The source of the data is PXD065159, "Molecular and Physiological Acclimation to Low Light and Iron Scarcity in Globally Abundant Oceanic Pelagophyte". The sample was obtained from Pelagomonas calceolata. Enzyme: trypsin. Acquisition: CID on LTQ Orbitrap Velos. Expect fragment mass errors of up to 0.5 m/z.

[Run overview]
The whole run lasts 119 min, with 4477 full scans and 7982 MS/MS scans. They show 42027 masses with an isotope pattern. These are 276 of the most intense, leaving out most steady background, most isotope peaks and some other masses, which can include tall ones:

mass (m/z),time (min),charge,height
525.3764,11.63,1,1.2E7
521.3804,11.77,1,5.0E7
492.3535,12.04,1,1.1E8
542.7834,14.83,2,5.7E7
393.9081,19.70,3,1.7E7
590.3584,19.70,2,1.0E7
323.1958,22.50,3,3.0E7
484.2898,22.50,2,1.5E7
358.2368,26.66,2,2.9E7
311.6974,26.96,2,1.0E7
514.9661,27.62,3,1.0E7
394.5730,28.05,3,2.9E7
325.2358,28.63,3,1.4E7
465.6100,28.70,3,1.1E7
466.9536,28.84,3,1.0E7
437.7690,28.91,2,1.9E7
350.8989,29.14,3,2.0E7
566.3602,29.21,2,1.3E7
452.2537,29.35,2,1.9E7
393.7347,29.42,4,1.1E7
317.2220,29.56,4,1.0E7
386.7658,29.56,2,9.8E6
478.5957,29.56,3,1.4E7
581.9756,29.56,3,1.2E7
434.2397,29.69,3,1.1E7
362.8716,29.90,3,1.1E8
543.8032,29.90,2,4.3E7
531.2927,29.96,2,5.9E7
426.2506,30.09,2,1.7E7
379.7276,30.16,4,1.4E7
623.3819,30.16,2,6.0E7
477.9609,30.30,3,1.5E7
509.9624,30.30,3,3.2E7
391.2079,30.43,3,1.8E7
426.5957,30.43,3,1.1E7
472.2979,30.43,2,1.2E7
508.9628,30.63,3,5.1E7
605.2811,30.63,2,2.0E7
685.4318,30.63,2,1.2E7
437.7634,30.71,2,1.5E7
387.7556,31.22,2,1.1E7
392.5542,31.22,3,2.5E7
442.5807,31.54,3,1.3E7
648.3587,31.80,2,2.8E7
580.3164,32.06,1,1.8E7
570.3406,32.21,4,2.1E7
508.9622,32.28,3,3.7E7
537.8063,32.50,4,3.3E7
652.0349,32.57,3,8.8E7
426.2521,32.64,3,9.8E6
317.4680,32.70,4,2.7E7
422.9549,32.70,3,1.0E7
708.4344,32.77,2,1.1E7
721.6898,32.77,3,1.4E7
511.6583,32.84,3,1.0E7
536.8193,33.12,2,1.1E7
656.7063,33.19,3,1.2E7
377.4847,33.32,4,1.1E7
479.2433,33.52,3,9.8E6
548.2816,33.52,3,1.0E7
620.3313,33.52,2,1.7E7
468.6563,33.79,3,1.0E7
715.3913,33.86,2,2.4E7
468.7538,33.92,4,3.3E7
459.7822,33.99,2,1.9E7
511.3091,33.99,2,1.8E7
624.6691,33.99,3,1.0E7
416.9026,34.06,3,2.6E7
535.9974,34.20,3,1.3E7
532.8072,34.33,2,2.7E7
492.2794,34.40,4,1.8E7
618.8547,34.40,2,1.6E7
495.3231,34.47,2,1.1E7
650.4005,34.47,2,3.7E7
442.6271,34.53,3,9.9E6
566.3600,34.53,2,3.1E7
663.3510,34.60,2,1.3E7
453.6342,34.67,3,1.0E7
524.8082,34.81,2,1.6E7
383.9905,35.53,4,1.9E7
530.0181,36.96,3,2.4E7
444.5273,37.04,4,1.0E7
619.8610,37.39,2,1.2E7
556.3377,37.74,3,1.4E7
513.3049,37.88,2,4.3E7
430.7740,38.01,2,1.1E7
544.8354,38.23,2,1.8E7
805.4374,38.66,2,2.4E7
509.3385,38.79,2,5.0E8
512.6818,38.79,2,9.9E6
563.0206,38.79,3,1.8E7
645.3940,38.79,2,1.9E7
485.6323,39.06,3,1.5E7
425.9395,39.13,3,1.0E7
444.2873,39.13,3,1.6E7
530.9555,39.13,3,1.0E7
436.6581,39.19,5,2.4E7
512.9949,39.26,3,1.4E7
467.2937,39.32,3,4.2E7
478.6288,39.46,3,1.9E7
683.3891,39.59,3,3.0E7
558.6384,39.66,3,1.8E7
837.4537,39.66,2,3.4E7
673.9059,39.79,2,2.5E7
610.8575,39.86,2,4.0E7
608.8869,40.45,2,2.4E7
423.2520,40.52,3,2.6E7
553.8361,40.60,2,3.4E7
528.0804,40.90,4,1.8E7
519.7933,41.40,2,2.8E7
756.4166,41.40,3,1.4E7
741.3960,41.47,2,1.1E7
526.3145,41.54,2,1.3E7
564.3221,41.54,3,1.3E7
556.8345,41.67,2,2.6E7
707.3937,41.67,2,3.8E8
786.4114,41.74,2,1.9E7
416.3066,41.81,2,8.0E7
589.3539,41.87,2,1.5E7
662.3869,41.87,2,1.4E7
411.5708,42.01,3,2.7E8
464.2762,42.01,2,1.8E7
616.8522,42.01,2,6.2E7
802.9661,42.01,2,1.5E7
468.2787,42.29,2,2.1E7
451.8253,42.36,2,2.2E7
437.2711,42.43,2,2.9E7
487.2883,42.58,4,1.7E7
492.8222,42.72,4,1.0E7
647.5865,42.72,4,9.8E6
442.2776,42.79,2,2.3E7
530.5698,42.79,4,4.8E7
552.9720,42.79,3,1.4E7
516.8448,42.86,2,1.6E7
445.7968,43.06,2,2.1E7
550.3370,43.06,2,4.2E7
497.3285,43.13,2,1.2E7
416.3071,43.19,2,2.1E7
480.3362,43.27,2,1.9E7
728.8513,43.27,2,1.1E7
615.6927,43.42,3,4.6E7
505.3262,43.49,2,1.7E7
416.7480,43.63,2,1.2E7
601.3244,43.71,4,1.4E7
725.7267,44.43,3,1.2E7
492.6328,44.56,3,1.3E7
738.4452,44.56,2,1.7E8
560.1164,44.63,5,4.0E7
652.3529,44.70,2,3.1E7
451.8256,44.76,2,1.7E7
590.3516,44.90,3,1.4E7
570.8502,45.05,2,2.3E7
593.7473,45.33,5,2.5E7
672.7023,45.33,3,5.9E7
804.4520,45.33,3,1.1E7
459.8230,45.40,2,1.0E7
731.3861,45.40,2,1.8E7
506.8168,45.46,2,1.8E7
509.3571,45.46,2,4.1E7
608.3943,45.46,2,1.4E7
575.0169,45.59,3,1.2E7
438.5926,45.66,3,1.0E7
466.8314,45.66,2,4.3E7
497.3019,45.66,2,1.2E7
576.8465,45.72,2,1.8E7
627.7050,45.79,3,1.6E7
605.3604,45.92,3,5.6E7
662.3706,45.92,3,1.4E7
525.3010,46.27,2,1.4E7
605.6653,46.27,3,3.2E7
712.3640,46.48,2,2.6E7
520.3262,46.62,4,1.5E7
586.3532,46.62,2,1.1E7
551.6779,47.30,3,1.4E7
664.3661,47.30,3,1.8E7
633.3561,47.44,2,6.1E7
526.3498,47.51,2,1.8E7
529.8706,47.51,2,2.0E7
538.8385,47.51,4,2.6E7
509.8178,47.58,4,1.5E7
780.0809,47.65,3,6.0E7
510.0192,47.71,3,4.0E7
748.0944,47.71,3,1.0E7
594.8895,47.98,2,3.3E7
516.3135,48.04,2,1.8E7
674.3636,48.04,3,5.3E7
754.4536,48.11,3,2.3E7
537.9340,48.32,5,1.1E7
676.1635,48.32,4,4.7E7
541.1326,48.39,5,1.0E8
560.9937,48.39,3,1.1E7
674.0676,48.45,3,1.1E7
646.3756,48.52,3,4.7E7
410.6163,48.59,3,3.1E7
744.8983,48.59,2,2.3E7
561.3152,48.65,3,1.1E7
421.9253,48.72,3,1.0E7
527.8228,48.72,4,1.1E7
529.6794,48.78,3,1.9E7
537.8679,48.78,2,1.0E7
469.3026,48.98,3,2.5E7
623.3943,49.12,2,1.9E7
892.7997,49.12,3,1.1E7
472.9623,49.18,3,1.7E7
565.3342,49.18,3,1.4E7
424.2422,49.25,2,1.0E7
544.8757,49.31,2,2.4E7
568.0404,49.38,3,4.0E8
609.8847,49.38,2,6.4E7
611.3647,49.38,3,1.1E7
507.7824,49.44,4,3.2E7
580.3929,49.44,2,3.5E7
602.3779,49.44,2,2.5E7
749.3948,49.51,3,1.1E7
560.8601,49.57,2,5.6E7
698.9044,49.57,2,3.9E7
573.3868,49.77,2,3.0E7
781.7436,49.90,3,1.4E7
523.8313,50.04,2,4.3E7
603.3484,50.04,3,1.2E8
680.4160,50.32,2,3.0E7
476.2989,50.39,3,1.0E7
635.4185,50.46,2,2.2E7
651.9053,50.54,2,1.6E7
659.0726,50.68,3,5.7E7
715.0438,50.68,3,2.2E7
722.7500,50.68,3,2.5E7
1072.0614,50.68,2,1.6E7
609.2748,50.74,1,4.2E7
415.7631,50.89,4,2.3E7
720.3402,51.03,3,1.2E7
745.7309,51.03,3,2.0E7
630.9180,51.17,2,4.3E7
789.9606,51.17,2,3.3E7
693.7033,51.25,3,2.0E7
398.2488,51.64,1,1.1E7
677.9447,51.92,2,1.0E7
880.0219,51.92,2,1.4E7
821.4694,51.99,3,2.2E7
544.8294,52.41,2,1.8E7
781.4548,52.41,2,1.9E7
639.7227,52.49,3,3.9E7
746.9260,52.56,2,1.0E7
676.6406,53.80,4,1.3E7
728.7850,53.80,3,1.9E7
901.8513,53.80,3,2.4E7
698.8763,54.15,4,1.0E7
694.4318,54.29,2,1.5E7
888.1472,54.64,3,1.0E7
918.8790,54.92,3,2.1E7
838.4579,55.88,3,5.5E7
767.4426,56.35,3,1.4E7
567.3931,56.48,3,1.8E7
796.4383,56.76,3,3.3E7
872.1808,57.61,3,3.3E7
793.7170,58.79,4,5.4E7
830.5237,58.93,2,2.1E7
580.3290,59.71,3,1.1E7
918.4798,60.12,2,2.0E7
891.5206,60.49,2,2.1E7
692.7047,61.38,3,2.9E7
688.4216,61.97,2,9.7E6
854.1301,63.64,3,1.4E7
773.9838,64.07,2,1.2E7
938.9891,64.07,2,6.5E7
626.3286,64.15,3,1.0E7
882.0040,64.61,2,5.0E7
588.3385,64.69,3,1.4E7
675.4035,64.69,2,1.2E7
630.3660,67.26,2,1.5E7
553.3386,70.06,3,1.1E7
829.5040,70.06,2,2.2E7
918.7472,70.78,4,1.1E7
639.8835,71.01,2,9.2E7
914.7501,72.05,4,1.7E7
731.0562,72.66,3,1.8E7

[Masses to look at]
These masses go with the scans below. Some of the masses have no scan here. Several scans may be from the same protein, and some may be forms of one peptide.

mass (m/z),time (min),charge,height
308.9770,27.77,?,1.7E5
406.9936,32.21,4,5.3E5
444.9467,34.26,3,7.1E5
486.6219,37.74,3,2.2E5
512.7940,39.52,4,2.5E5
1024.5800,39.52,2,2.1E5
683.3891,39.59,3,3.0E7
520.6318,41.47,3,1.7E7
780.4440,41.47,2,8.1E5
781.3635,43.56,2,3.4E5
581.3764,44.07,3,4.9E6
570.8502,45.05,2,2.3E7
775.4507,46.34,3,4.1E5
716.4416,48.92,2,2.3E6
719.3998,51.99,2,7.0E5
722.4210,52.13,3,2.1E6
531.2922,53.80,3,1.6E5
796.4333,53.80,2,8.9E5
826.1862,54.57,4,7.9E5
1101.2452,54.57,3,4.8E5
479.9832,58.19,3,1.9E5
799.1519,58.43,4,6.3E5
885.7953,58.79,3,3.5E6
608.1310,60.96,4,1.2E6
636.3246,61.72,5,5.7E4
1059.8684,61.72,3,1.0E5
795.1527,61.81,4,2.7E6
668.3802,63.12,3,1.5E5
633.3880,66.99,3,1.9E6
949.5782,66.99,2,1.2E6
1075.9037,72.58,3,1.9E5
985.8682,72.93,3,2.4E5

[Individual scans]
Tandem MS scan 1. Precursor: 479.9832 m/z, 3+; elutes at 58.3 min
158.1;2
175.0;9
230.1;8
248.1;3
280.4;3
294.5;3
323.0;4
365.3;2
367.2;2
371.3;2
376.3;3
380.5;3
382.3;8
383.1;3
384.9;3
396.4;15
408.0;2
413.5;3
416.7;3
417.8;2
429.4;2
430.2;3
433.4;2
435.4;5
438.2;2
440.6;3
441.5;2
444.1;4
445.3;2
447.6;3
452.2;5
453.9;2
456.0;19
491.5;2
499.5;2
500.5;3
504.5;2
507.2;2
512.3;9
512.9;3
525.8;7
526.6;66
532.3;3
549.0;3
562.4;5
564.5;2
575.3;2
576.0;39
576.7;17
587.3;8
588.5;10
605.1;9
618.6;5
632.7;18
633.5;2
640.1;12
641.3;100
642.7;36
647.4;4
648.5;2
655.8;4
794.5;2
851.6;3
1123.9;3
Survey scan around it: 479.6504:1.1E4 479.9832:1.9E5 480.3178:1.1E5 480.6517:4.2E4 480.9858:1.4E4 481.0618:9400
ID: (+229.16)-K(+229.16)GFFLVLR
Reliability: 99%
Protein: Choline transporter-like protein (PECAL_4P08060, A0A8J2WYJ2)
Ions assigned:
175.0 → y1
396.4 → b3++
526.6 → b5++
576.0 → b6++
587.3 → b1
632.7 → b7++
647.4 → y5
648.5 → y5 isotope
794.5 → y6
851.6 → y7

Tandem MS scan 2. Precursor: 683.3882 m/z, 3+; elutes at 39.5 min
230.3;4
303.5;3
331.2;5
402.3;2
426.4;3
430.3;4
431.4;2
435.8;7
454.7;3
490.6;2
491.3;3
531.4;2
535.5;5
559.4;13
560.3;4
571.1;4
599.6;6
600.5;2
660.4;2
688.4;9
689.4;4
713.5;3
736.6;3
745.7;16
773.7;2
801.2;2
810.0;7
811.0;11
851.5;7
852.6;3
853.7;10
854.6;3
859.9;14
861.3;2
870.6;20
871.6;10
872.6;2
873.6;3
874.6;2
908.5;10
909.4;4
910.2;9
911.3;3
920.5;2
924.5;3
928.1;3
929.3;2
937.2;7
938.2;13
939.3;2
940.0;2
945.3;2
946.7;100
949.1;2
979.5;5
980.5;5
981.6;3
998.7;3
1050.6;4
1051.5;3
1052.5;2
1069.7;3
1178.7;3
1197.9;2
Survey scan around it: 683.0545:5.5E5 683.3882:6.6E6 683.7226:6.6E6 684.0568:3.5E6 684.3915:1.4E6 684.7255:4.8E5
ID: (+229.16)-TVEEYGAAQPLK(+229.16)GAR
Reliability: 99%
Protein: Adenosylhomocysteinase (PCAL00307_LOCUS10889, A0A7S3ZVV0)
Ions assigned:
331.2 → b1
402.3 → a2
430.3 → b2
531.4 → a3
535.5 → y8++
559.4 → b3
560.3 → b3 isotope
571.1 → y9++
599.6 → y10++
660.4 → y4
688.4 → b4
689.4 → b4 isotope
745.7 → y12++
773.7 → y5
810.0 → y13++
851.5 → b5
853.7 → y6-NH3
854.6 → y6-NH3 isotope
859.9 → y14++
870.6 → y6
871.6 → y6 isotope
873.6 → b12++
908.5 → b6
909.4 → b6 isotope
979.5 → b7
998.7 → y7
1050.6 → b8
1051.5 → b8 isotope
1069.7 → y8
1178.7 → b9
1197.9 → y10

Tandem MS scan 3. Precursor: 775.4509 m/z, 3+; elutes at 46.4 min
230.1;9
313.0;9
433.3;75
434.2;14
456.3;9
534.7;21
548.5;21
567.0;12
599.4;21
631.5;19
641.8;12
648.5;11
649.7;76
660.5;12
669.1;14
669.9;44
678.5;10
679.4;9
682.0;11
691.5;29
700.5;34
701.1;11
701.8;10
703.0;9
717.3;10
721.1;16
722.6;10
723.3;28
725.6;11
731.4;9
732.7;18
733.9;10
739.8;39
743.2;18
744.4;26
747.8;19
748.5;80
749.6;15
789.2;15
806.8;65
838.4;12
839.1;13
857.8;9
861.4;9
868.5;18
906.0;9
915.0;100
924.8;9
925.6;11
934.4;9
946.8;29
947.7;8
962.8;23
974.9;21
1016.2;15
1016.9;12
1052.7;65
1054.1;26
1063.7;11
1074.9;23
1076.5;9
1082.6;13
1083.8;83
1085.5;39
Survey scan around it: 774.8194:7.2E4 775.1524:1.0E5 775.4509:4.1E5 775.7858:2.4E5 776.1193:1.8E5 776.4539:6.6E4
ID: (+229.16)-M(+15.99)VIGK(+229.16)EETTIVTDGK(+229.16)
Reliability: 99%
Protein: Uncharacterized protein (PCAL00307_LOCUS4176, A0A7S3ZNC5)
Ions assigned:
433.3 → y2
434.2 → y2 isotope
548.5 → y3
567.0 → b6++
631.5 → b7++ or y4-H2O
649.7 → y4
682.0 → b8++
732.7 → b9++
748.5 → y5
749.6 → y5 isotope
789.2 → b10++
946.8 → b13++
962.8 → y7
974.9 → y14++
1063.7 → y8

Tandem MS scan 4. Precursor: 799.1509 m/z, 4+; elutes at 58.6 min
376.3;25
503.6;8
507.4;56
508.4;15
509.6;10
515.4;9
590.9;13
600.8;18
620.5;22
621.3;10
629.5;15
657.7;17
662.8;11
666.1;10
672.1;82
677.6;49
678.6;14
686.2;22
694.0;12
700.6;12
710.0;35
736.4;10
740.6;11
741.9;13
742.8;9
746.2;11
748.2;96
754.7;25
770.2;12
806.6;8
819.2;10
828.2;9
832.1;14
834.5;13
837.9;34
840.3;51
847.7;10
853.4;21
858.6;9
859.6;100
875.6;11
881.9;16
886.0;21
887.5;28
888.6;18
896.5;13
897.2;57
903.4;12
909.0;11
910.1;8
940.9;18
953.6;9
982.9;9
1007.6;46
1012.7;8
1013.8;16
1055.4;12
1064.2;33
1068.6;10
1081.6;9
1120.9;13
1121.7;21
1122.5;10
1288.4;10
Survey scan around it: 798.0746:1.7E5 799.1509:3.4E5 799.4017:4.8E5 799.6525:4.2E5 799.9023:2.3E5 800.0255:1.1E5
ID: (+229.16)-MRDNAIVGNIGHFDNEIDM(+15.99)EGLMK(+229.16)
Reliability: 99%
Protein: Adenosylhomocysteinase (PCAL00307_LOCUS10889, A0A7S3ZVV0)
Ions assigned:
376.3 → y1
503.6 → b12+++
507.4 → y2
508.4 → y2 isotope
515.4 → b7++
600.8 → b9++
620.5 → y3
621.3 → y3 isotope
657.7 → b10++
672.1 → b16+++
677.6 → y4
678.6 → y4 isotope
686.2 → b11++
754.7 → b12++
806.6 → y5
819.2 → b13-H2O++
828.2 → b13++
940.9 → y14++
953.6 → y6
1012.7 → b7-NH3
1068.6 → y7

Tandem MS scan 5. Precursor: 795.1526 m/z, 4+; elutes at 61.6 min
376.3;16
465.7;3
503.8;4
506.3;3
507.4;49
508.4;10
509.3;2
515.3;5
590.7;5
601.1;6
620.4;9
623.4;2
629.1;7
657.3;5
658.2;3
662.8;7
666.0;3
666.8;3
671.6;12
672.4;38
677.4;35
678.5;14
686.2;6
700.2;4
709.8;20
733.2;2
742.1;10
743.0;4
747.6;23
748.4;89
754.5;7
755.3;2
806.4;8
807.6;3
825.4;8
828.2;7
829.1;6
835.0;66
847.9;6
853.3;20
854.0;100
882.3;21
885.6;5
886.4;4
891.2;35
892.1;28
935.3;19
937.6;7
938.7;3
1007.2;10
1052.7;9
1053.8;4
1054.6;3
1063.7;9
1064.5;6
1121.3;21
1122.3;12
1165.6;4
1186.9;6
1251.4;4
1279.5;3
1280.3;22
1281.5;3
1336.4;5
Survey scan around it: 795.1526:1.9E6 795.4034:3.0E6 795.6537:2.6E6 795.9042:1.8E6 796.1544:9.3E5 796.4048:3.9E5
Compared with scan 4, the neutral mass is about 15.99 Da lighter. The peaks in common include scan 4's b7++, b10++, b12++, y1, y2, y3, y4 and y5. Moved by the same mass: scan 4's y6 to 937.6, y7 to 1052.7.
ID: (+229.16)-MRDNAIVGNIGHFDNEIDMEGLMK(+229.16)
Reliability: 99%
Protein: Adenosylhomocysteinase (PCAL00307_LOCUS10889, A0A7S3ZVV0)
Ions assigned:
376.3 → y1
507.4 → y2
508.4 → y2 isotope
515.3 → b7++
620.4 → y3
657.3 → b10++
677.4 → y4
678.5 → y4 isotope
754.5 → b12++
806.4 → y5
807.6 → y5 isotope
885.6 → b14++
891.2 → b22+++
937.6 → y6
938.7 → y6 isotope
1007.2 → b16++
1052.7 → y7
1053.8 → y7 isotope
1063.7 → b17++
1121.3 → b18++
1165.6 → y8

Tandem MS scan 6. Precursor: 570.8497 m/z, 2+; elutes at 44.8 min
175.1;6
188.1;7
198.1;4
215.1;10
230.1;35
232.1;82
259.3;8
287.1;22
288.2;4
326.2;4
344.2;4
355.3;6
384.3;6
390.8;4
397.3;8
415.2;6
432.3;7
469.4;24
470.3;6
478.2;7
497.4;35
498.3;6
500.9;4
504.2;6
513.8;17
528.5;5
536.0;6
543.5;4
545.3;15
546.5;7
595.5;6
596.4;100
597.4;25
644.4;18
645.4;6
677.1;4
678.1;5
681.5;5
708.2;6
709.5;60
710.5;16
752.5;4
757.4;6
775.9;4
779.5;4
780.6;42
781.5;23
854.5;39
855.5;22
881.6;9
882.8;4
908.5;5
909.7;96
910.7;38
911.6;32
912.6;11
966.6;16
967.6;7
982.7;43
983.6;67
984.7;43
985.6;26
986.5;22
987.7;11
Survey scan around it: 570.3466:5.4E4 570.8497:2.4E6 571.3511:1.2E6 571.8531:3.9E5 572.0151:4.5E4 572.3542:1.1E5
ID: (+229.16)-GPIVLAEGR
Reliability: 99%
Protein: Adenosylhomocysteinase (PCAL00307_LOCUS10889, A0A7S3ZVV0)
Ions assigned:
175.1 → y1
215.1 → y2-NH3
232.1 → y2
259.3 → a1
287.1 → b1
344.2 → y3-NH3
384.3 → b2
415.2 → y4-NH3
432.3 → y4
469.4 → a3
497.4 → b3
498.3 → b3 isotope
545.3 → y5
546.5 → y5 isotope
596.4 → b4
597.4 → b4 isotope
644.4 → y6
645.4 → y6 isotope
681.5 → a5
709.5 → b5
710.5 → b5 isotope
752.5 → a6
757.4 → y7
780.6 → b6
781.5 → b6 isotope
854.5 → y8
855.5 → y8 isotope
881.6 → a7
909.7 → b7
910.7 → b7 isotope
966.6 → b8
967.6 → b8 isotope

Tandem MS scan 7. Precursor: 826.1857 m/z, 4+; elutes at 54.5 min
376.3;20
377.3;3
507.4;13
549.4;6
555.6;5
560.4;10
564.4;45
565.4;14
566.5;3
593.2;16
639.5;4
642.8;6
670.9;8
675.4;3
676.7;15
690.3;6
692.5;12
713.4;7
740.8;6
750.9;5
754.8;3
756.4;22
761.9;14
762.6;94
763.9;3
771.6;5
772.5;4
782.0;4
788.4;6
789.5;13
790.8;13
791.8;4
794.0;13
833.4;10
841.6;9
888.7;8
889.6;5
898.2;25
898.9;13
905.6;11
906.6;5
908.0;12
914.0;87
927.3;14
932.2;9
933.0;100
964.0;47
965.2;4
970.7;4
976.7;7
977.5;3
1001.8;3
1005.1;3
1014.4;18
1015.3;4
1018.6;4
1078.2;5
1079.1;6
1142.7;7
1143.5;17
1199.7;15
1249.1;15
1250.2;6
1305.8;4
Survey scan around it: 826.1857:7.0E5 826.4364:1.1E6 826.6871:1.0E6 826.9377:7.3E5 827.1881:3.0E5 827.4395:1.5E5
ID: (+229.16)-SDSK(+229.16)AGDGTTTTTLMTQELVNQGMK(+229.16)
Reliability: 99%
Protein: Uncharacterized protein (PCAL00307_LOCUS4176, A0A7S3ZNC5)
Ions assigned:
376.3 → y1
377.3 → y1 isotope
507.4 → y2
560.4 → b7++
564.4 → y3
565.4 → y3 isotope
639.5 → b9++
675.4 → y4-NH3
692.5 → y4
782.0 → b12-H2O++
789.5 → y5-NH3
790.8 → b12++
841.6 → b13++
898.2 → b14++
905.6 → y6
906.6 → y6 isotope
1014.4 → b16++
1018.6 → y7
1078.2 → b17++
1142.7 → b18++
1249.1 → b20++
1305.8 → b21++

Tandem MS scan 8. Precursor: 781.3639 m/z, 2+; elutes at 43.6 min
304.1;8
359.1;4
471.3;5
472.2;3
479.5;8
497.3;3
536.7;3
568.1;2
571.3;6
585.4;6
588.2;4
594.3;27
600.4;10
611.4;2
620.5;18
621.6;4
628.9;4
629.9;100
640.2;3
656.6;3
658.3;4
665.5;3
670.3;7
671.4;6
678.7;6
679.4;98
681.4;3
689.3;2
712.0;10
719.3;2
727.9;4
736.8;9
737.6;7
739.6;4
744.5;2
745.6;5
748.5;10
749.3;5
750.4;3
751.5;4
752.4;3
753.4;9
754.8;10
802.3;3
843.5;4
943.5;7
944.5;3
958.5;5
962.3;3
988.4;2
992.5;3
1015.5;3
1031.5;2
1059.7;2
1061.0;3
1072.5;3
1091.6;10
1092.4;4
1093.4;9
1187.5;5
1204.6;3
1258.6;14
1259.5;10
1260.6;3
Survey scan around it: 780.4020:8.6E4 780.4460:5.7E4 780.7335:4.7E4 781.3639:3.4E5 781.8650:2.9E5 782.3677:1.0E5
ID: (+229.16)-QLEAGDDGGDAVDA
Reliability: 90%
Protein: Uncharacterized protein (PCAL00307_LOCUS12805, A0A7S3ZY25)
Ions assigned:
304.1 → y3
471.3 → b2
600.4 → b3
671.4 → b4
719.3 → y8
843.5 → b6
958.5 → b7
1015.5 → b8
1072.5 → b9
1091.6 → y12
1092.4 → y12 isotope
1187.5 → b10
1204.6 → y13
1258.6 → b11
1259.5 → b11 isotope

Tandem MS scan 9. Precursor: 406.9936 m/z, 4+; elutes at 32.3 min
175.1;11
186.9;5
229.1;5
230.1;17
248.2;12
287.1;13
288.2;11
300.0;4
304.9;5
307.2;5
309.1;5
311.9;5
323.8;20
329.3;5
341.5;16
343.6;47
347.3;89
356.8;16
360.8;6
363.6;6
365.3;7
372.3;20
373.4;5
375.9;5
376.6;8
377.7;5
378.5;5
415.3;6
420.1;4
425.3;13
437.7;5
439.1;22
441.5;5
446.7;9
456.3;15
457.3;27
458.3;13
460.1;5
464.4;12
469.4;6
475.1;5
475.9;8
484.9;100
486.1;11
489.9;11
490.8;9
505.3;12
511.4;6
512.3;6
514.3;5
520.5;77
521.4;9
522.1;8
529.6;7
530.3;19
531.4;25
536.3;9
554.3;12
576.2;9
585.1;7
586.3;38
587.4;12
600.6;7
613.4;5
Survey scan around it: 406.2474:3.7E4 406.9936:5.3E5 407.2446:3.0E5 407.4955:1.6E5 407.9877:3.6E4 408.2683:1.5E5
ID: (+229.16)-GLGEAGK(+229.16)EHLR
Reliability: 99%
Protein: Protein-serine/threonine kinase (PCAL00307_LOCUS20757, A0A7S4EDH2)
Ions assigned:
175.1 → y1
288.2 → y2
347.3 → y7+++
372.3 → a2
425.3 → y3
456.3 → y5++
457.3 → b3
484.9 → y6++
520.5 → y7++
536.3 → b7++ or y4-H2O
554.3 → y4
586.3 → b4
587.4 → b4 isotope
613.4 → y9++

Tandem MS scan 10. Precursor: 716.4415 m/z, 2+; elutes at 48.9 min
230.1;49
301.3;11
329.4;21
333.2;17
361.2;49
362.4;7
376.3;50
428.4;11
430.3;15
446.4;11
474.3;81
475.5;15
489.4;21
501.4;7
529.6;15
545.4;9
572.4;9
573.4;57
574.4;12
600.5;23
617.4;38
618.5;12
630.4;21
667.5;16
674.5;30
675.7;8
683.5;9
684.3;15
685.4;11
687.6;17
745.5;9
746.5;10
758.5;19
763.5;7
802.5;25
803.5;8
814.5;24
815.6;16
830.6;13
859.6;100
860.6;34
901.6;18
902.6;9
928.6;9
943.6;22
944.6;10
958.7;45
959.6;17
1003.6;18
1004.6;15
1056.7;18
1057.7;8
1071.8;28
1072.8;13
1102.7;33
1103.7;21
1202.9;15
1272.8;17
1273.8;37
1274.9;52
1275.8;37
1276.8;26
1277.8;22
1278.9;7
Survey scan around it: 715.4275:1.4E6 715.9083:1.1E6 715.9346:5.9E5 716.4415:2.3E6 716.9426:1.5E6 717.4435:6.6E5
ID: (+229.16)-MLVGGAGQIK(+229.16)
Reliability: 99%
Protein: CCT-zeta (PECAL_3P24470, A0A8J2SSU4)
Ions assigned:
333.2 → a1
361.2 → b1
362.4 → b1 isotope
376.3 → y1
430.3 → y7++
446.4 → a2
474.3 → b2
475.5 → b2 isotope
489.4 → y2
545.4 → a3
573.4 → b3
574.4 → b3 isotope
600.5 → y3-NH3
617.4 → y3
618.5 → y3 isotope
630.4 → b4
674.5 → y4
675.7 → y4 isotope
687.6 → b5
745.5 → y5
758.5 → b6
802.5 → y6
803.5 → y6 isotope
859.6 → y7
860.6 → y7 isotope
943.6 → b8
944.6 → b8 isotope
958.7 → y8
959.6 → y8 isotope
1056.7 → b9
1057.7 → b9 isotope
1071.8 → y9
1072.8 → y9 isotope

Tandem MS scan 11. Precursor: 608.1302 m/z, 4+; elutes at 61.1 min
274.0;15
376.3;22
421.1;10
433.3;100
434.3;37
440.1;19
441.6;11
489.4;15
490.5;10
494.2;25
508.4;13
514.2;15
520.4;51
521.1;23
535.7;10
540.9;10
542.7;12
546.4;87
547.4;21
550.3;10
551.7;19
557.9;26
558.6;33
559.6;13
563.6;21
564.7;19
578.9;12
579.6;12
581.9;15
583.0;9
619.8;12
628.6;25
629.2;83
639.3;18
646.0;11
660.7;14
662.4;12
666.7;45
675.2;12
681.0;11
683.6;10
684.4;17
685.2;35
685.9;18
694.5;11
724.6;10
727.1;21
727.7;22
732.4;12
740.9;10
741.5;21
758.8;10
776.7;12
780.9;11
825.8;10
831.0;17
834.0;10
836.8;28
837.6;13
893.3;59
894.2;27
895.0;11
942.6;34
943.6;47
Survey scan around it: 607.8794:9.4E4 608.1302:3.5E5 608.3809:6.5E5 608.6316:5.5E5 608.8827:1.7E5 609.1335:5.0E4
ID: (+229.16)-LLAVDHVNVRPDILVLGK(+229.16)
Reliability: 85%
Runners-up: another sequence or form (15%)
Protein: Ornithine aminotransferase (PECAL_4P25140, A0A8J2SMF8)
Ions assigned:
376.3 → y1
433.3 → y2
434.3 → y2 isotope
489.4 → b7++
520.4 → b12+++
546.4 → y3
547.4 → y3 isotope
666.7 → b16+++
727.1 → y11++
741.5 → b5
776.7 → y12++
893.3 → b14++
942.6 → b15++

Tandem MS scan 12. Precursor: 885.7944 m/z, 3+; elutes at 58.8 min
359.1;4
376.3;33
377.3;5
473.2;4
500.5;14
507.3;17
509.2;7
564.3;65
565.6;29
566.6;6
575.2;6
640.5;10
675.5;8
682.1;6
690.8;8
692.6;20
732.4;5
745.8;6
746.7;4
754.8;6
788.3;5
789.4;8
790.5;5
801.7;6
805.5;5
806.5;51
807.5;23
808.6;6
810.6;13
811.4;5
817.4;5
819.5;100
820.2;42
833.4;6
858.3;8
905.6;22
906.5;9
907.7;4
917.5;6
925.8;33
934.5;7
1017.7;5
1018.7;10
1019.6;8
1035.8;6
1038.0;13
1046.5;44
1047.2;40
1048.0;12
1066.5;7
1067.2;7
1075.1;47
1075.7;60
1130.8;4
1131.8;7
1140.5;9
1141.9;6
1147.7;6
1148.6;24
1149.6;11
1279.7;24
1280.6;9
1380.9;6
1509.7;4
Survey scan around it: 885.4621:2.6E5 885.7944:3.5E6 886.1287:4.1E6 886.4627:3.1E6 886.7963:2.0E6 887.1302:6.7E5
Against scan 7, this peptide measures about 646.35 Da lighter. The peaks in common include that scan's y1, y2, y3, y4, y6 and y7. Moved by the same mass, divided by the ion's charge: that scan's b16++ to 690.8 (b12++ here), b18++ to 819.5 (b14++ here), b20++ to 925.8 (b16++ here).
ID: (+229.16)-AGDGTTTTTLMTQELVNQGMK(+229.16)
Reliability: 99%
Protein: Uncharacterized protein (PCAL00307_LOCUS4176, A0A7S3ZNC5)
Ions assigned:
376.3 → y1
377.3 → y1 isotope
473.2 → b3
507.3 → y2
564.3 → y3
640.5 → b11++
690.8 → b12++
692.6 → y4
732.4 → b6
789.4 → y5-NH3
790.5 → y5-NH3 isotope
805.5 → a7
806.5 → y5
807.5 → y5 isotope
810.6 → b14-H2O++
819.5 → b14++
833.4 → b7
905.6 → y6
925.8 → b16++
934.5 → b8
1018.7 → y7
1019.6 → y7 isotope
1046.5 → b18++
1075.1 → b19++
1140.5 → b20++ or y19-H2O++
1147.7 → y8
1148.6 → b10
1279.7 → b11
1280.6 → b11 isotope

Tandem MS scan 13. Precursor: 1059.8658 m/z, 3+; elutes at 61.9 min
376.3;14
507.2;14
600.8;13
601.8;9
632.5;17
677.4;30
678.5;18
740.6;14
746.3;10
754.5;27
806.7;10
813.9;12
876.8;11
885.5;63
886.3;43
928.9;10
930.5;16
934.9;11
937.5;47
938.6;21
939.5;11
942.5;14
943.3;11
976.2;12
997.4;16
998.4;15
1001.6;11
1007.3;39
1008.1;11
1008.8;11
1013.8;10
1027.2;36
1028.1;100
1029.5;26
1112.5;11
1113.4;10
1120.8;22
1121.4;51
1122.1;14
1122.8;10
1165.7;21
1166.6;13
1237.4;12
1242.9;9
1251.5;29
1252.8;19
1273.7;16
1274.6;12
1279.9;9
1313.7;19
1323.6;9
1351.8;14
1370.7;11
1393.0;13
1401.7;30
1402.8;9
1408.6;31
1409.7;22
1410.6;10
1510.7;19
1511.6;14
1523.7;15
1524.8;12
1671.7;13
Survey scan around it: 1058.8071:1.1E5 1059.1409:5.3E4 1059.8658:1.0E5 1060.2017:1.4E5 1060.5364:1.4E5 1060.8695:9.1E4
The same neutral mass as scan 5, in a different charge state and at about the same time. The peaks in common include that scan's b14++, b16++, b18++, y1, y2, y4, y6 and y8.
ID: (+229.16)-MRDNAIVGNIGHFDNEIDMEGLMK(+229.16)
Reliability: 99%
Protein: Adenosylhomocysteinase (PCAL00307_LOCUS10889, A0A7S3ZVV0)
Ions assigned:
376.3 → y1
507.2 → y2
600.8 → b9++
677.4 → y4
746.3 → b4
754.5 → b12++
885.5 → b14++
930.5 → b6
937.5 → y6
938.6 → y6 isotope
942.5 → b15++
1007.3 → b16++
1029.5 → b7
1112.5 → b18-NH3++ or b18-H2O++
1121.4 → b18++
1165.7 → y8
1166.6 → y8 isotope
1251.5 → b20++
1273.7 → y21++
1279.9 → b21++
1313.7 → b10
1370.7 → b11
1401.7 → b23++
1408.6 → y10
1409.7 → y10 isotope
1523.7 → y11
1524.8 → y11 isotope

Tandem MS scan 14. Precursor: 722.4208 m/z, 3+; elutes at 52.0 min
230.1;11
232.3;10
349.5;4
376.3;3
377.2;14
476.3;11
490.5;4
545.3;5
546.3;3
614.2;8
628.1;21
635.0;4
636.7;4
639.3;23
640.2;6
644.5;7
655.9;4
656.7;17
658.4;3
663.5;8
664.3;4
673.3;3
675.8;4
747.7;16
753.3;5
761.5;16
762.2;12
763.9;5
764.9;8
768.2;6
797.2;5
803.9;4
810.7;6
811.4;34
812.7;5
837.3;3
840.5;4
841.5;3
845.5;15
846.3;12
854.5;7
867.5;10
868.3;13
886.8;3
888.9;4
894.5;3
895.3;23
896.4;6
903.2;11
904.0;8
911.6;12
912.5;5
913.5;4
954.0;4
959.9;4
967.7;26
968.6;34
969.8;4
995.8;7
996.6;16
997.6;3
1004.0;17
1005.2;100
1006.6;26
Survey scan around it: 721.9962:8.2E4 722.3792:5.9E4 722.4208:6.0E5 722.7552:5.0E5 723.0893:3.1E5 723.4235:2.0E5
Against scan 6, this peptide measures about 1024.56 Da heavier. Shared peaks include that scan's y2, y5, y6 and y8.
ID: (+229.16)-FVYSNGK(+229.16)GPIVLAEGR
Reliability: 99%
Protein: Adenosylhomocysteinase (PCAL00307_LOCUS10889, A0A7S3ZVV0)
Ions assigned:
232.3 → y2
377.2 → b1
476.3 → b2
545.3 → y5
628.1 → b7++
635.0 → y10++
639.3 → b3
640.2 → b3 isotope
644.5 → y6
656.7 → b8++
663.5 → y11++
761.5 → b10++
763.9 → y13++
811.4 → b11++
840.5 → b5
845.5 → y14++
854.5 → y8
867.5 → b12++
895.3 → y15++
903.2 → b13++
911.6 → y9
912.5 → y9 isotope
967.7 → b14++

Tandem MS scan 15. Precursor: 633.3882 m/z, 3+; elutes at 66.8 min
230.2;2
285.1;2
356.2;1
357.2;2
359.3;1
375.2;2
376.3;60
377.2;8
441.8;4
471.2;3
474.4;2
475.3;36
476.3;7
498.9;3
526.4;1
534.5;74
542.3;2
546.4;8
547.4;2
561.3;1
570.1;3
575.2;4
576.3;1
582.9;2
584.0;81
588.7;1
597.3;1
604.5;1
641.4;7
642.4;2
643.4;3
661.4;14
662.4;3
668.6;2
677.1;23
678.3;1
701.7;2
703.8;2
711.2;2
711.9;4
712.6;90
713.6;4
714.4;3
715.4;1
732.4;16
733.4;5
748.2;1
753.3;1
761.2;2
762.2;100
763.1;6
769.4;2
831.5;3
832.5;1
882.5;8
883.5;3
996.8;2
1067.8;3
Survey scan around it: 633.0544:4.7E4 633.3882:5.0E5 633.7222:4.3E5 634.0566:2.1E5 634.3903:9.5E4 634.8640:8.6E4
ID: (+229.16)-AQLVAGINAVADAVK(+229.16)
Reliability: 99%
Protein: Uncharacterized protein (PCAL00307_LOCUS4176, A0A7S3ZNC5)
Ions assigned:
376.3 → y1
377.2 → y1 isotope
441.8 → b7++
475.3 → y2
476.3 → y2 isotope
498.9 → b8++
534.5 → b9++
542.3 → b3
546.4 → y3
547.4 → y3 isotope
584.0 → b10++
641.4 → b4
642.4 → b4 isotope
643.4 → y4-H2O
661.4 → y4
662.4 → y4 isotope
677.1 → b12++
712.6 → b13++
732.4 → y5
733.4 → y5 isotope
762.2 → b14++
769.4 → b6
831.5 → y6
832.5 → y6 isotope
882.5 → b7
883.5 → b7 isotope

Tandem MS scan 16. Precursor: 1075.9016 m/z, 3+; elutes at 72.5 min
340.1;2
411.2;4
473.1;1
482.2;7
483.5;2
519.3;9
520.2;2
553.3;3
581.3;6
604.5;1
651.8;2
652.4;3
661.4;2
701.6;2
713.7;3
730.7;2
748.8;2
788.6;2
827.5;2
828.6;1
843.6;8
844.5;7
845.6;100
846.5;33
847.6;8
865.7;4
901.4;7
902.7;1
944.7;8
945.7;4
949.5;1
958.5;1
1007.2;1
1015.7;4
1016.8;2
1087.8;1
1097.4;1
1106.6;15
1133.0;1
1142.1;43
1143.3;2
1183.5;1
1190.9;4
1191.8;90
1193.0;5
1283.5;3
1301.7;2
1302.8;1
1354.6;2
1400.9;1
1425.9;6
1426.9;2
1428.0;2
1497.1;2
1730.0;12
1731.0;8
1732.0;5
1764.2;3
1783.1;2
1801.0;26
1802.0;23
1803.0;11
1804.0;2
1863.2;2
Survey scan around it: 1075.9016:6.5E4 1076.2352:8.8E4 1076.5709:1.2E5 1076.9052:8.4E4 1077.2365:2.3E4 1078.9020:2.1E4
ID: (+229.16)-SAMPNLPFDVVDDVAPLEAAVPSGGGGGK(+229.16)
Reliability: 99%
Protein: Clp R domain-containing protein (PECAL_3P06750, A0A8J2WJ04)
Ions assigned:
519.3 → b3
520.2 → b3 isotope
713.7 → y14++
827.5 → y8-H2O
828.6 → y8-H2O isotope
843.6 → b6
845.6 → y8
846.5 → y8 isotope
865.7 → b14++
944.7 → y9
945.7 → y9 isotope
1015.7 → y10
1016.8 → y10 isotope
1283.5 → b23++
1400.9 → b11
1425.9 → y14
1426.9 → y14 isotope
1730.0 → b14
1731.0 → b14 isotope
1801.0 → b15
1802.0 → b15 isotope

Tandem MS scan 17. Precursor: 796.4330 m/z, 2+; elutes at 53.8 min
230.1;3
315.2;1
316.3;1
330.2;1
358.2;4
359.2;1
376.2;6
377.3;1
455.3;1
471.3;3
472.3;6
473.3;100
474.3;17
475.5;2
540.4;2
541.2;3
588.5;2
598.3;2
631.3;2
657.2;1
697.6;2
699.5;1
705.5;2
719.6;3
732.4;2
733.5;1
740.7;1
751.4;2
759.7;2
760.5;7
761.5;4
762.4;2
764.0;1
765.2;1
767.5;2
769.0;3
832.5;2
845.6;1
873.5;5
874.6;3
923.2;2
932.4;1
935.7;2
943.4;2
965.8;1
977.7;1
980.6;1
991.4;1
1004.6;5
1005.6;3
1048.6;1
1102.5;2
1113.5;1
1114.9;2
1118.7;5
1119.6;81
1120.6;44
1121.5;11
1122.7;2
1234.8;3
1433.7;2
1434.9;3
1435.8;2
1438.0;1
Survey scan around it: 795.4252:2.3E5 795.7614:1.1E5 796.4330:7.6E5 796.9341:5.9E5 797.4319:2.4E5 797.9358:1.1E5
ID: (+229.16)-QLC(+57.02)ELMDPK(+229.16)
Reliability: 99%
Protein: Uncharacterized protein (PCAL00307_LOCUS4176, A0A7S3ZNC5)
Ions assigned:
358.2 → b1
376.2 → y1
377.3 → y1 isotope
471.3 → b2
472.3 → y6-H2O++
473.3 → y2
474.3 → y2 isotope
588.5 → y3
760.5 → b4
761.5 → b4 isotope
832.5 → y5
873.5 → b5
874.6 → b5 isotope
1004.6 → b6
1005.6 → b6 isotope
1102.5 → b7-NH3
1119.6 → b7
1120.6 → b7 isotope
1234.8 → y8

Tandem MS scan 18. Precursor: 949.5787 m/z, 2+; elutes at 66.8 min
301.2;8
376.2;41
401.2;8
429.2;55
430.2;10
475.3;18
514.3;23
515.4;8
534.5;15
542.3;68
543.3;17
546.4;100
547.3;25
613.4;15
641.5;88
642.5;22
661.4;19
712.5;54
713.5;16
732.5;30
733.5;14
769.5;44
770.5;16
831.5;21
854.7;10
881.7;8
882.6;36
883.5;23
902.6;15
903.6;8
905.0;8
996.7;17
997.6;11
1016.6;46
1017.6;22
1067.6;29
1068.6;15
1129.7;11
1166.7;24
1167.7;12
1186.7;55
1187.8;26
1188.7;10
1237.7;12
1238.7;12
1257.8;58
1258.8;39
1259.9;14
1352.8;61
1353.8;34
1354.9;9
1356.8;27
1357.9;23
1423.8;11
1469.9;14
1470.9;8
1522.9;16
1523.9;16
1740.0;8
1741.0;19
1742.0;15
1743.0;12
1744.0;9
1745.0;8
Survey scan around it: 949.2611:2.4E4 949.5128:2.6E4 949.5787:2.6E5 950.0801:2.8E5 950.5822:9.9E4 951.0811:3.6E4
The same neutral mass as scan 15, at another charge and at about the same time. Recurring here: that scan's b6, b7, y1, y2, y3, y4, y5 and y6.
ID: (+229.16)-AQLVAGINAVADAVK(+229.16)
Reliability: 99%
Protein: Uncharacterized protein (PCAL00307_LOCUS4176, A0A7S3ZNC5)
Ions assigned:
301.2 → b1
376.2 → y1
401.2 → a2
429.2 → b2
430.2 → b2 isotope
475.3 → y2
514.3 → a3
542.3 → b3
543.3 → b3 isotope
546.4 → y3
547.3 → y3 isotope
613.4 → a4
641.5 → b4
642.5 → b4 isotope
661.4 → y4
712.5 → b5
713.5 → b5 isotope
732.5 → y5
733.5 → y5 isotope
769.5 → b6
770.5 → b6 isotope
831.5 → y6
882.6 → b7
883.5 → b7 isotope
902.6 → y7
903.6 → y7 isotope
996.7 → b8
997.6 → b8 isotope
1016.6 → y8
1017.6 → y8 isotope
1067.6 → b9
1068.6 → b9 isotope
1129.7 → y9
1166.7 → b10
1167.7 → b10 isotope
1186.7 → y10
1187.8 → y10 isotope
1237.7 → b11
1238.7 → b11 isotope
1257.8 → y11
1258.8 → y11 isotope
1352.8 → b12
1353.8 → b12 isotope
1356.8 → y12
1357.9 → y12 isotope
1423.8 → b13
1469.9 → y13
1470.9 → y13 isotope
1522.9 → b14
1523.9 → b14 isotope

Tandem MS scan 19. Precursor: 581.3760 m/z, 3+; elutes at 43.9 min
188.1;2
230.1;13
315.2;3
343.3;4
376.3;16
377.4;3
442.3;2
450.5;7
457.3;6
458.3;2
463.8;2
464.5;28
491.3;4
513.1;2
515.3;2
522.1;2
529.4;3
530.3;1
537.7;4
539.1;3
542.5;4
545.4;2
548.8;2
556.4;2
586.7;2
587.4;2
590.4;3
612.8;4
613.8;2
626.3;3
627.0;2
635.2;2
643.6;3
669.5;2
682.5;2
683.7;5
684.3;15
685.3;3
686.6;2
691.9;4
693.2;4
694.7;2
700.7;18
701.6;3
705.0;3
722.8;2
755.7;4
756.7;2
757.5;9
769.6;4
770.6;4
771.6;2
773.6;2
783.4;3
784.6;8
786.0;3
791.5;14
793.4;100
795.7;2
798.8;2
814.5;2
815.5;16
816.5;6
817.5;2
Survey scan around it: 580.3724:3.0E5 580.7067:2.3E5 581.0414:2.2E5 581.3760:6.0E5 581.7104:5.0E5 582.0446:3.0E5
ID: (+229.16)-INIK(+229.16)PQVDK(+229.16)
Reliability: 99%
Protein: Adenosylhomocysteinase (PCAL00307_LOCUS10889, A0A7S3ZVV0)
Ions assigned:
315.2 → a1
343.3 → b1
376.3 → y1
377.4 → y1 isotope
457.3 → b2
458.3 → b2 isotope
464.5 → b4++
491.3 → y2
590.4 → y3
643.6 → y7++
684.3 → b8++
700.7 → y8++
815.5 → y5
816.5 → y5 isotope

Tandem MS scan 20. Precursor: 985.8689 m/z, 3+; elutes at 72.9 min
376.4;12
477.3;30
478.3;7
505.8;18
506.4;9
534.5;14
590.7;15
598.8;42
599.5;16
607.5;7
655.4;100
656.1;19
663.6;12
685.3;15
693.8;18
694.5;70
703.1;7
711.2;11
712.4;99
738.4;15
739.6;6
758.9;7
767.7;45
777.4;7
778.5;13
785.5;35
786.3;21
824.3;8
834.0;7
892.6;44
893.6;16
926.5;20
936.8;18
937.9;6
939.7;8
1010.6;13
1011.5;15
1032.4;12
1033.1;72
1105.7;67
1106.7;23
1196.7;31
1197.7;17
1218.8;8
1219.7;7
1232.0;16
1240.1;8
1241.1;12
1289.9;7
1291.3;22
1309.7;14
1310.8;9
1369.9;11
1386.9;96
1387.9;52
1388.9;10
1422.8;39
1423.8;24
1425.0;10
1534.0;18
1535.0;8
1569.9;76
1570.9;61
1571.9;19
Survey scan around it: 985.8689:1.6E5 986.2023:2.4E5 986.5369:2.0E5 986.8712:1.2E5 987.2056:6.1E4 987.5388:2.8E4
ID: (+229.16)-LYTMSNAGELLFPAINVNDSVTK(+229.16)
Reliability: 99%
Protein: Adenosylhomocysteinase (PCAL00307_LOCUS10889, A0A7S3ZVV0)
Ions assigned:
376.4 → y1
477.3 → y2
505.8 → b7++
506.4 → b2
534.5 → b8++
607.5 → b3
655.4 → b10++
663.6 → y4
693.8 → y11++
703.1 → b11-H2O++
712.4 → b11++
738.4 → b4
739.6 → b4 isotope
767.7 → y12++
778.5 → y5
785.5 → b12++
824.3 → y13++
834.0 → b13++
892.6 → y6
893.6 → y6 isotope
1010.6 → b7
1105.7 → y8
1106.7 → y8 isotope
1196.7 → b9
1197.7 → b9 isotope
1218.8 → y9
1219.7 → y9 isotope
1240.1 → b21++
1289.9 → y10
1309.7 → b10
1310.8 → b10 isotope
1386.9 → y11
1387.9 → y11 isotope
1422.8 → b11
1423.8 → b11 isotope
1534.0 → y12
1535.0 → y12 isotope
1569.9 → b12
1570.9 → b12 isotope

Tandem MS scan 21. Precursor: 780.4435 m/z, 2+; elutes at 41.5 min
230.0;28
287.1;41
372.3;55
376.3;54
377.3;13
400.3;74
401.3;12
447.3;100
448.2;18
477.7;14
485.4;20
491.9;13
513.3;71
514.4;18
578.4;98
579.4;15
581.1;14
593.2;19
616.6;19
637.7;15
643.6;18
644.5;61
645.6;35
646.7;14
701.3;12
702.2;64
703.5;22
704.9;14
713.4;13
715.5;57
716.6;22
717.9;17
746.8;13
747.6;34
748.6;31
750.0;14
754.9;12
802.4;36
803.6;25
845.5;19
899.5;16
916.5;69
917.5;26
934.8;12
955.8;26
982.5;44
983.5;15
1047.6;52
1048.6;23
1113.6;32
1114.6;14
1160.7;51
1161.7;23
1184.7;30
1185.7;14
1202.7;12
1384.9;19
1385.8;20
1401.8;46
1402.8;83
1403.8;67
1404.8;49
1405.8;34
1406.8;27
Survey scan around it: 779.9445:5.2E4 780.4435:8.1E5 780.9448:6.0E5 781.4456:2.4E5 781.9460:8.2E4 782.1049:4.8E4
ID: (+229.16)-GIIMNSHMAK(+229.16)
Reliability: 99%
Protein: Adenosylhomocysteinase (PCAL00307_LOCUS10889, A0A7S3ZVV0)
Ions assigned:
287.1 → b1
372.3 → a2
376.3 → y1
377.3 → y1 isotope
400.3 → b2
401.3 → b2 isotope
447.3 → y2
448.2 → y2 isotope
485.4 → a3
491.9 → b7++
513.3 → b3
514.4 → b3 isotope
578.4 → y3
579.4 → y3 isotope
581.1 → y8++
644.5 → b4
715.5 → y4
716.6 → y4 isotope
802.4 → y5
845.5 → b6
899.5 → y6-NH3
916.5 → y6
917.5 → y6 isotope
982.5 → b7
983.5 → b7 isotope
1047.6 → y7
1048.6 → y7 isotope
1113.6 → b8
1114.6 → b8 isotope
1160.7 → y8
1161.7 → y8 isotope
1184.7 → b9
1185.7 → b9 isotope

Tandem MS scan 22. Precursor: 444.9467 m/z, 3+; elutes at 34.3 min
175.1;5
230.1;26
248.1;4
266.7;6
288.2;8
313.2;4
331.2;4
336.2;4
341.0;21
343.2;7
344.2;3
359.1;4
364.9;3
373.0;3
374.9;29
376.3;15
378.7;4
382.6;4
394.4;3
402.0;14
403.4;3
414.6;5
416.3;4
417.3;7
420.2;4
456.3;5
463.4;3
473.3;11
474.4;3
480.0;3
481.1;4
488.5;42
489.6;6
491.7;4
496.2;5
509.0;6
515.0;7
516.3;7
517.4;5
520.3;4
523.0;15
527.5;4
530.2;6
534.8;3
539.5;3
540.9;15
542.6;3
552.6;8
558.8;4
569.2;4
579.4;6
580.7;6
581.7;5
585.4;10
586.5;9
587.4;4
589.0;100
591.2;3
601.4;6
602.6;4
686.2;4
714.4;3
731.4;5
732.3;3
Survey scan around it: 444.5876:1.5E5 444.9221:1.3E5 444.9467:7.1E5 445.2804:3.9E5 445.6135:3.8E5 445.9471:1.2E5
ID: (+229.16)-LIESERK(+229.16)
Reliability: 85%
Runners-up: another sequence or form (15%)
Protein: CCT-zeta (PECAL_3P24470, A0A8J2SSU4)
Ions assigned:
343.2 → b1
374.9 → y4++
376.3 → y1
456.3 → b2
585.4 → b3

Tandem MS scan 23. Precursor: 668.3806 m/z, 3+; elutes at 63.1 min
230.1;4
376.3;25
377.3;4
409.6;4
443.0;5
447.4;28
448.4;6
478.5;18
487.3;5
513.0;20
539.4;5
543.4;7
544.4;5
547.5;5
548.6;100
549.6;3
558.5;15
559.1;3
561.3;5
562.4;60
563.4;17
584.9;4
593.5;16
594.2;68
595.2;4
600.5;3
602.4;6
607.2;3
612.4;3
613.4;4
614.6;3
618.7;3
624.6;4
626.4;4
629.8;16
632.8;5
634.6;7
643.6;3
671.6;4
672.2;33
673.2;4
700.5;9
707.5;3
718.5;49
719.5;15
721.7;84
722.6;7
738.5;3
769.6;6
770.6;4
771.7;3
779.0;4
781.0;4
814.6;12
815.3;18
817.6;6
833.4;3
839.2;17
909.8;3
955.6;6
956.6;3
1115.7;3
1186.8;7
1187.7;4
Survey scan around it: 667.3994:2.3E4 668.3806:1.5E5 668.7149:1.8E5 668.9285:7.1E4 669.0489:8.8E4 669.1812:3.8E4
ID: (+229.16)-ALEILDAC(+57.02)AVGVDAK(+229.16)
Reliability: 99%
Protein: CCT-zeta (PECAL_3P24470, A0A8J2SSU4)
Ions assigned:
376.3 → y1
377.3 → y1 isotope
447.4 → y2
448.4 → y2 isotope
478.5 → b7++
543.4 → b3
558.5 → b8++
562.4 → y3
563.4 → y3 isotope
594.2 → b9++
672.2 → b11++
700.5 → y5-H2O
718.5 → y5
719.5 → y5 isotope
721.7 → b12++
769.6 → b5
779.0 → b13++
814.6 → b14++
817.6 → y6
955.6 → b7
956.6 → b7 isotope
1115.7 → b8
1186.8 → b9
1187.7 → b9 isotope

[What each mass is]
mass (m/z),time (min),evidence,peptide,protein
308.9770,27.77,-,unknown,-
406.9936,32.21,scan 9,(+229.16)-GLGEAGK(+229.16)EHLR,Protein-serine/threonine kinase (A0A7S4EDH2)
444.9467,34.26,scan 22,(+229.16)-LIESERK(+229.16),CCT-zeta (A0A8J2SSU4)
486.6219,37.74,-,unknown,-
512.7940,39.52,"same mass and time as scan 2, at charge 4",(+229.16)-TVEEYGAAQPLK(+229.16)GAR,Adenosylhomocysteinase (A0A7S3ZVV0)
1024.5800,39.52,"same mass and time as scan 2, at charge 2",(+229.16)-TVEEYGAAQPLK(+229.16)GAR,Adenosylhomocysteinase (A0A7S3ZVV0)
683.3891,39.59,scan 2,(+229.16)-TVEEYGAAQPLK(+229.16)GAR,Adenosylhomocysteinase (A0A7S3ZVV0)
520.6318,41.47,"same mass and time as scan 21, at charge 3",(+229.16)-GIIMNSHMAK(+229.16),Adenosylhomocysteinase (A0A7S3ZVV0)
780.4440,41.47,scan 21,(+229.16)-GIIMNSHMAK(+229.16),Adenosylhomocysteinase (A0A7S3ZVV0)
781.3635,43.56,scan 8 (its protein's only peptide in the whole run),(+229.16)-QLEAGDDGGDAVDA,Uncharacterized protein (A0A7S3ZY25) (rests on one peptide)
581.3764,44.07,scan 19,(+229.16)-INIK(+229.16)PQVDK(+229.16),Adenosylhomocysteinase (A0A7S3ZVV0)
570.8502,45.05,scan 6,(+229.16)-GPIVLAEGR,Adenosylhomocysteinase (A0A7S3ZVV0)
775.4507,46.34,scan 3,(+229.16)-M(+15.99)VIGK(+229.16)EETTIVTDGK(+229.16),Uncharacterized protein (A0A7S3ZNC5)
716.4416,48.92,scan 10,(+229.16)-MLVGGAGQIK(+229.16),CCT-zeta (A0A8J2SSU4)
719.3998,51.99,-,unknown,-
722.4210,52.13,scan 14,(+229.16)-FVYSNGK(+229.16)GPIVLAEGR,Adenosylhomocysteinase (A0A7S3ZVV0)
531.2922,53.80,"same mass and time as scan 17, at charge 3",(+229.16)-QLC(+57.02)ELMDPK(+229.16),Uncharacterized protein (A0A7S3ZNC5)
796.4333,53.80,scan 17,(+229.16)-QLC(+57.02)ELMDPK(+229.16),Uncharacterized protein (A0A7S3ZNC5)
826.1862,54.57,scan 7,(+229.16)-SDSK(+229.16)AGDGTTTTTLMTQELVNQGMK(+229.16),Uncharacterized protein (A0A7S3ZNC5)
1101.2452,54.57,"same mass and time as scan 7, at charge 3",(+229.16)-SDSK(+229.16)AGDGTTTTTLMTQELVNQGMK(+229.16),Uncharacterized protein (A0A7S3ZNC5)
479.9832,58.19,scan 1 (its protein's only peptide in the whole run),(+229.16)-K(+229.16)GFFLVLR,Choline transporter-like protein (A0A8J2WYJ2) (rests on one peptide)
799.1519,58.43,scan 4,(+229.16)-MRDNAIVGNIGHFDNEIDM(+15.99)EGLMK(+229.16),Adenosylhomocysteinase (A0A7S3ZVV0)
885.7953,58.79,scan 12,(+229.16)-AGDGTTTTTLMTQELVNQGMK(+229.16),Uncharacterized protein (A0A7S3ZNC5)
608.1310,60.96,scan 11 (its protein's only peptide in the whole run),(+229.16)-LLAVDHVNVRPDILVLGK(+229.16),Ornithine aminotransferase (A0A8J2SMF8) (rests on one peptide)
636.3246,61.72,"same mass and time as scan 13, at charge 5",(+229.16)-MRDNAIVGNIGHFDNEIDMEGLMK(+229.16),Adenosylhomocysteinase (A0A7S3ZVV0)
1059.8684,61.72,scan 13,(+229.16)-MRDNAIVGNIGHFDNEIDMEGLMK(+229.16),Adenosylhomocysteinase (A0A7S3ZVV0)
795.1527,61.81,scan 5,(+229.16)-MRDNAIVGNIGHFDNEIDMEGLMK(+229.16),Adenosylhomocysteinase (A0A7S3ZVV0)
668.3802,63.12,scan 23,(+229.16)-ALEILDAC(+57.02)AVGVDAK(+229.16),CCT-zeta (A0A8J2SSU4)
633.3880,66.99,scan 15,(+229.16)-AQLVAGINAVADAVK(+229.16),Uncharacterized protein (A0A7S3ZNC5)
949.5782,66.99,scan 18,(+229.16)-AQLVAGINAVADAVK(+229.16),Uncharacterized protein (A0A7S3ZNC5)
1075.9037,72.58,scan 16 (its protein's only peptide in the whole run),(+229.16)-SAMPNLPFDVVDDVAPLEAAVPSGGGGGK(+229.16),Clp R domain-containing protein (A0A8J2WJ04) (rests on one peptide)
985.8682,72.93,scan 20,(+229.16)-LYTMSNAGELLFPAINVNDSVTK(+229.16),Adenosylhomocysteinase (A0A7S3ZVV0)

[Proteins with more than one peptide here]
- Scans 2, 4, 5, 6, 13, 14, 19, 20 and 21: 7 peptides of Adenosylhomocysteinase (PCAL00307_LOCUS10889, A0A7S3ZVV0). These scans cover residues 34-48, 210-232, 326-359 and 364-388 of its 485 residues.
- Scans 3, 7, 12, 15, 17 and 18: 5 peptides of Uncharacterized protein (PCAL00307_LOCUS4176, A0A7S3ZNC5). These scans cover residues 40-54, 107-131, 237-245 and 349-363 of its 577 residues.
- Scans 10, 22 and 23: 3 peptides of CCT-zeta (PECAL_3P24470, A0A8J2SSU4). These scans cover residues 47-56, 156-170 and 292-298 of its 576 residues.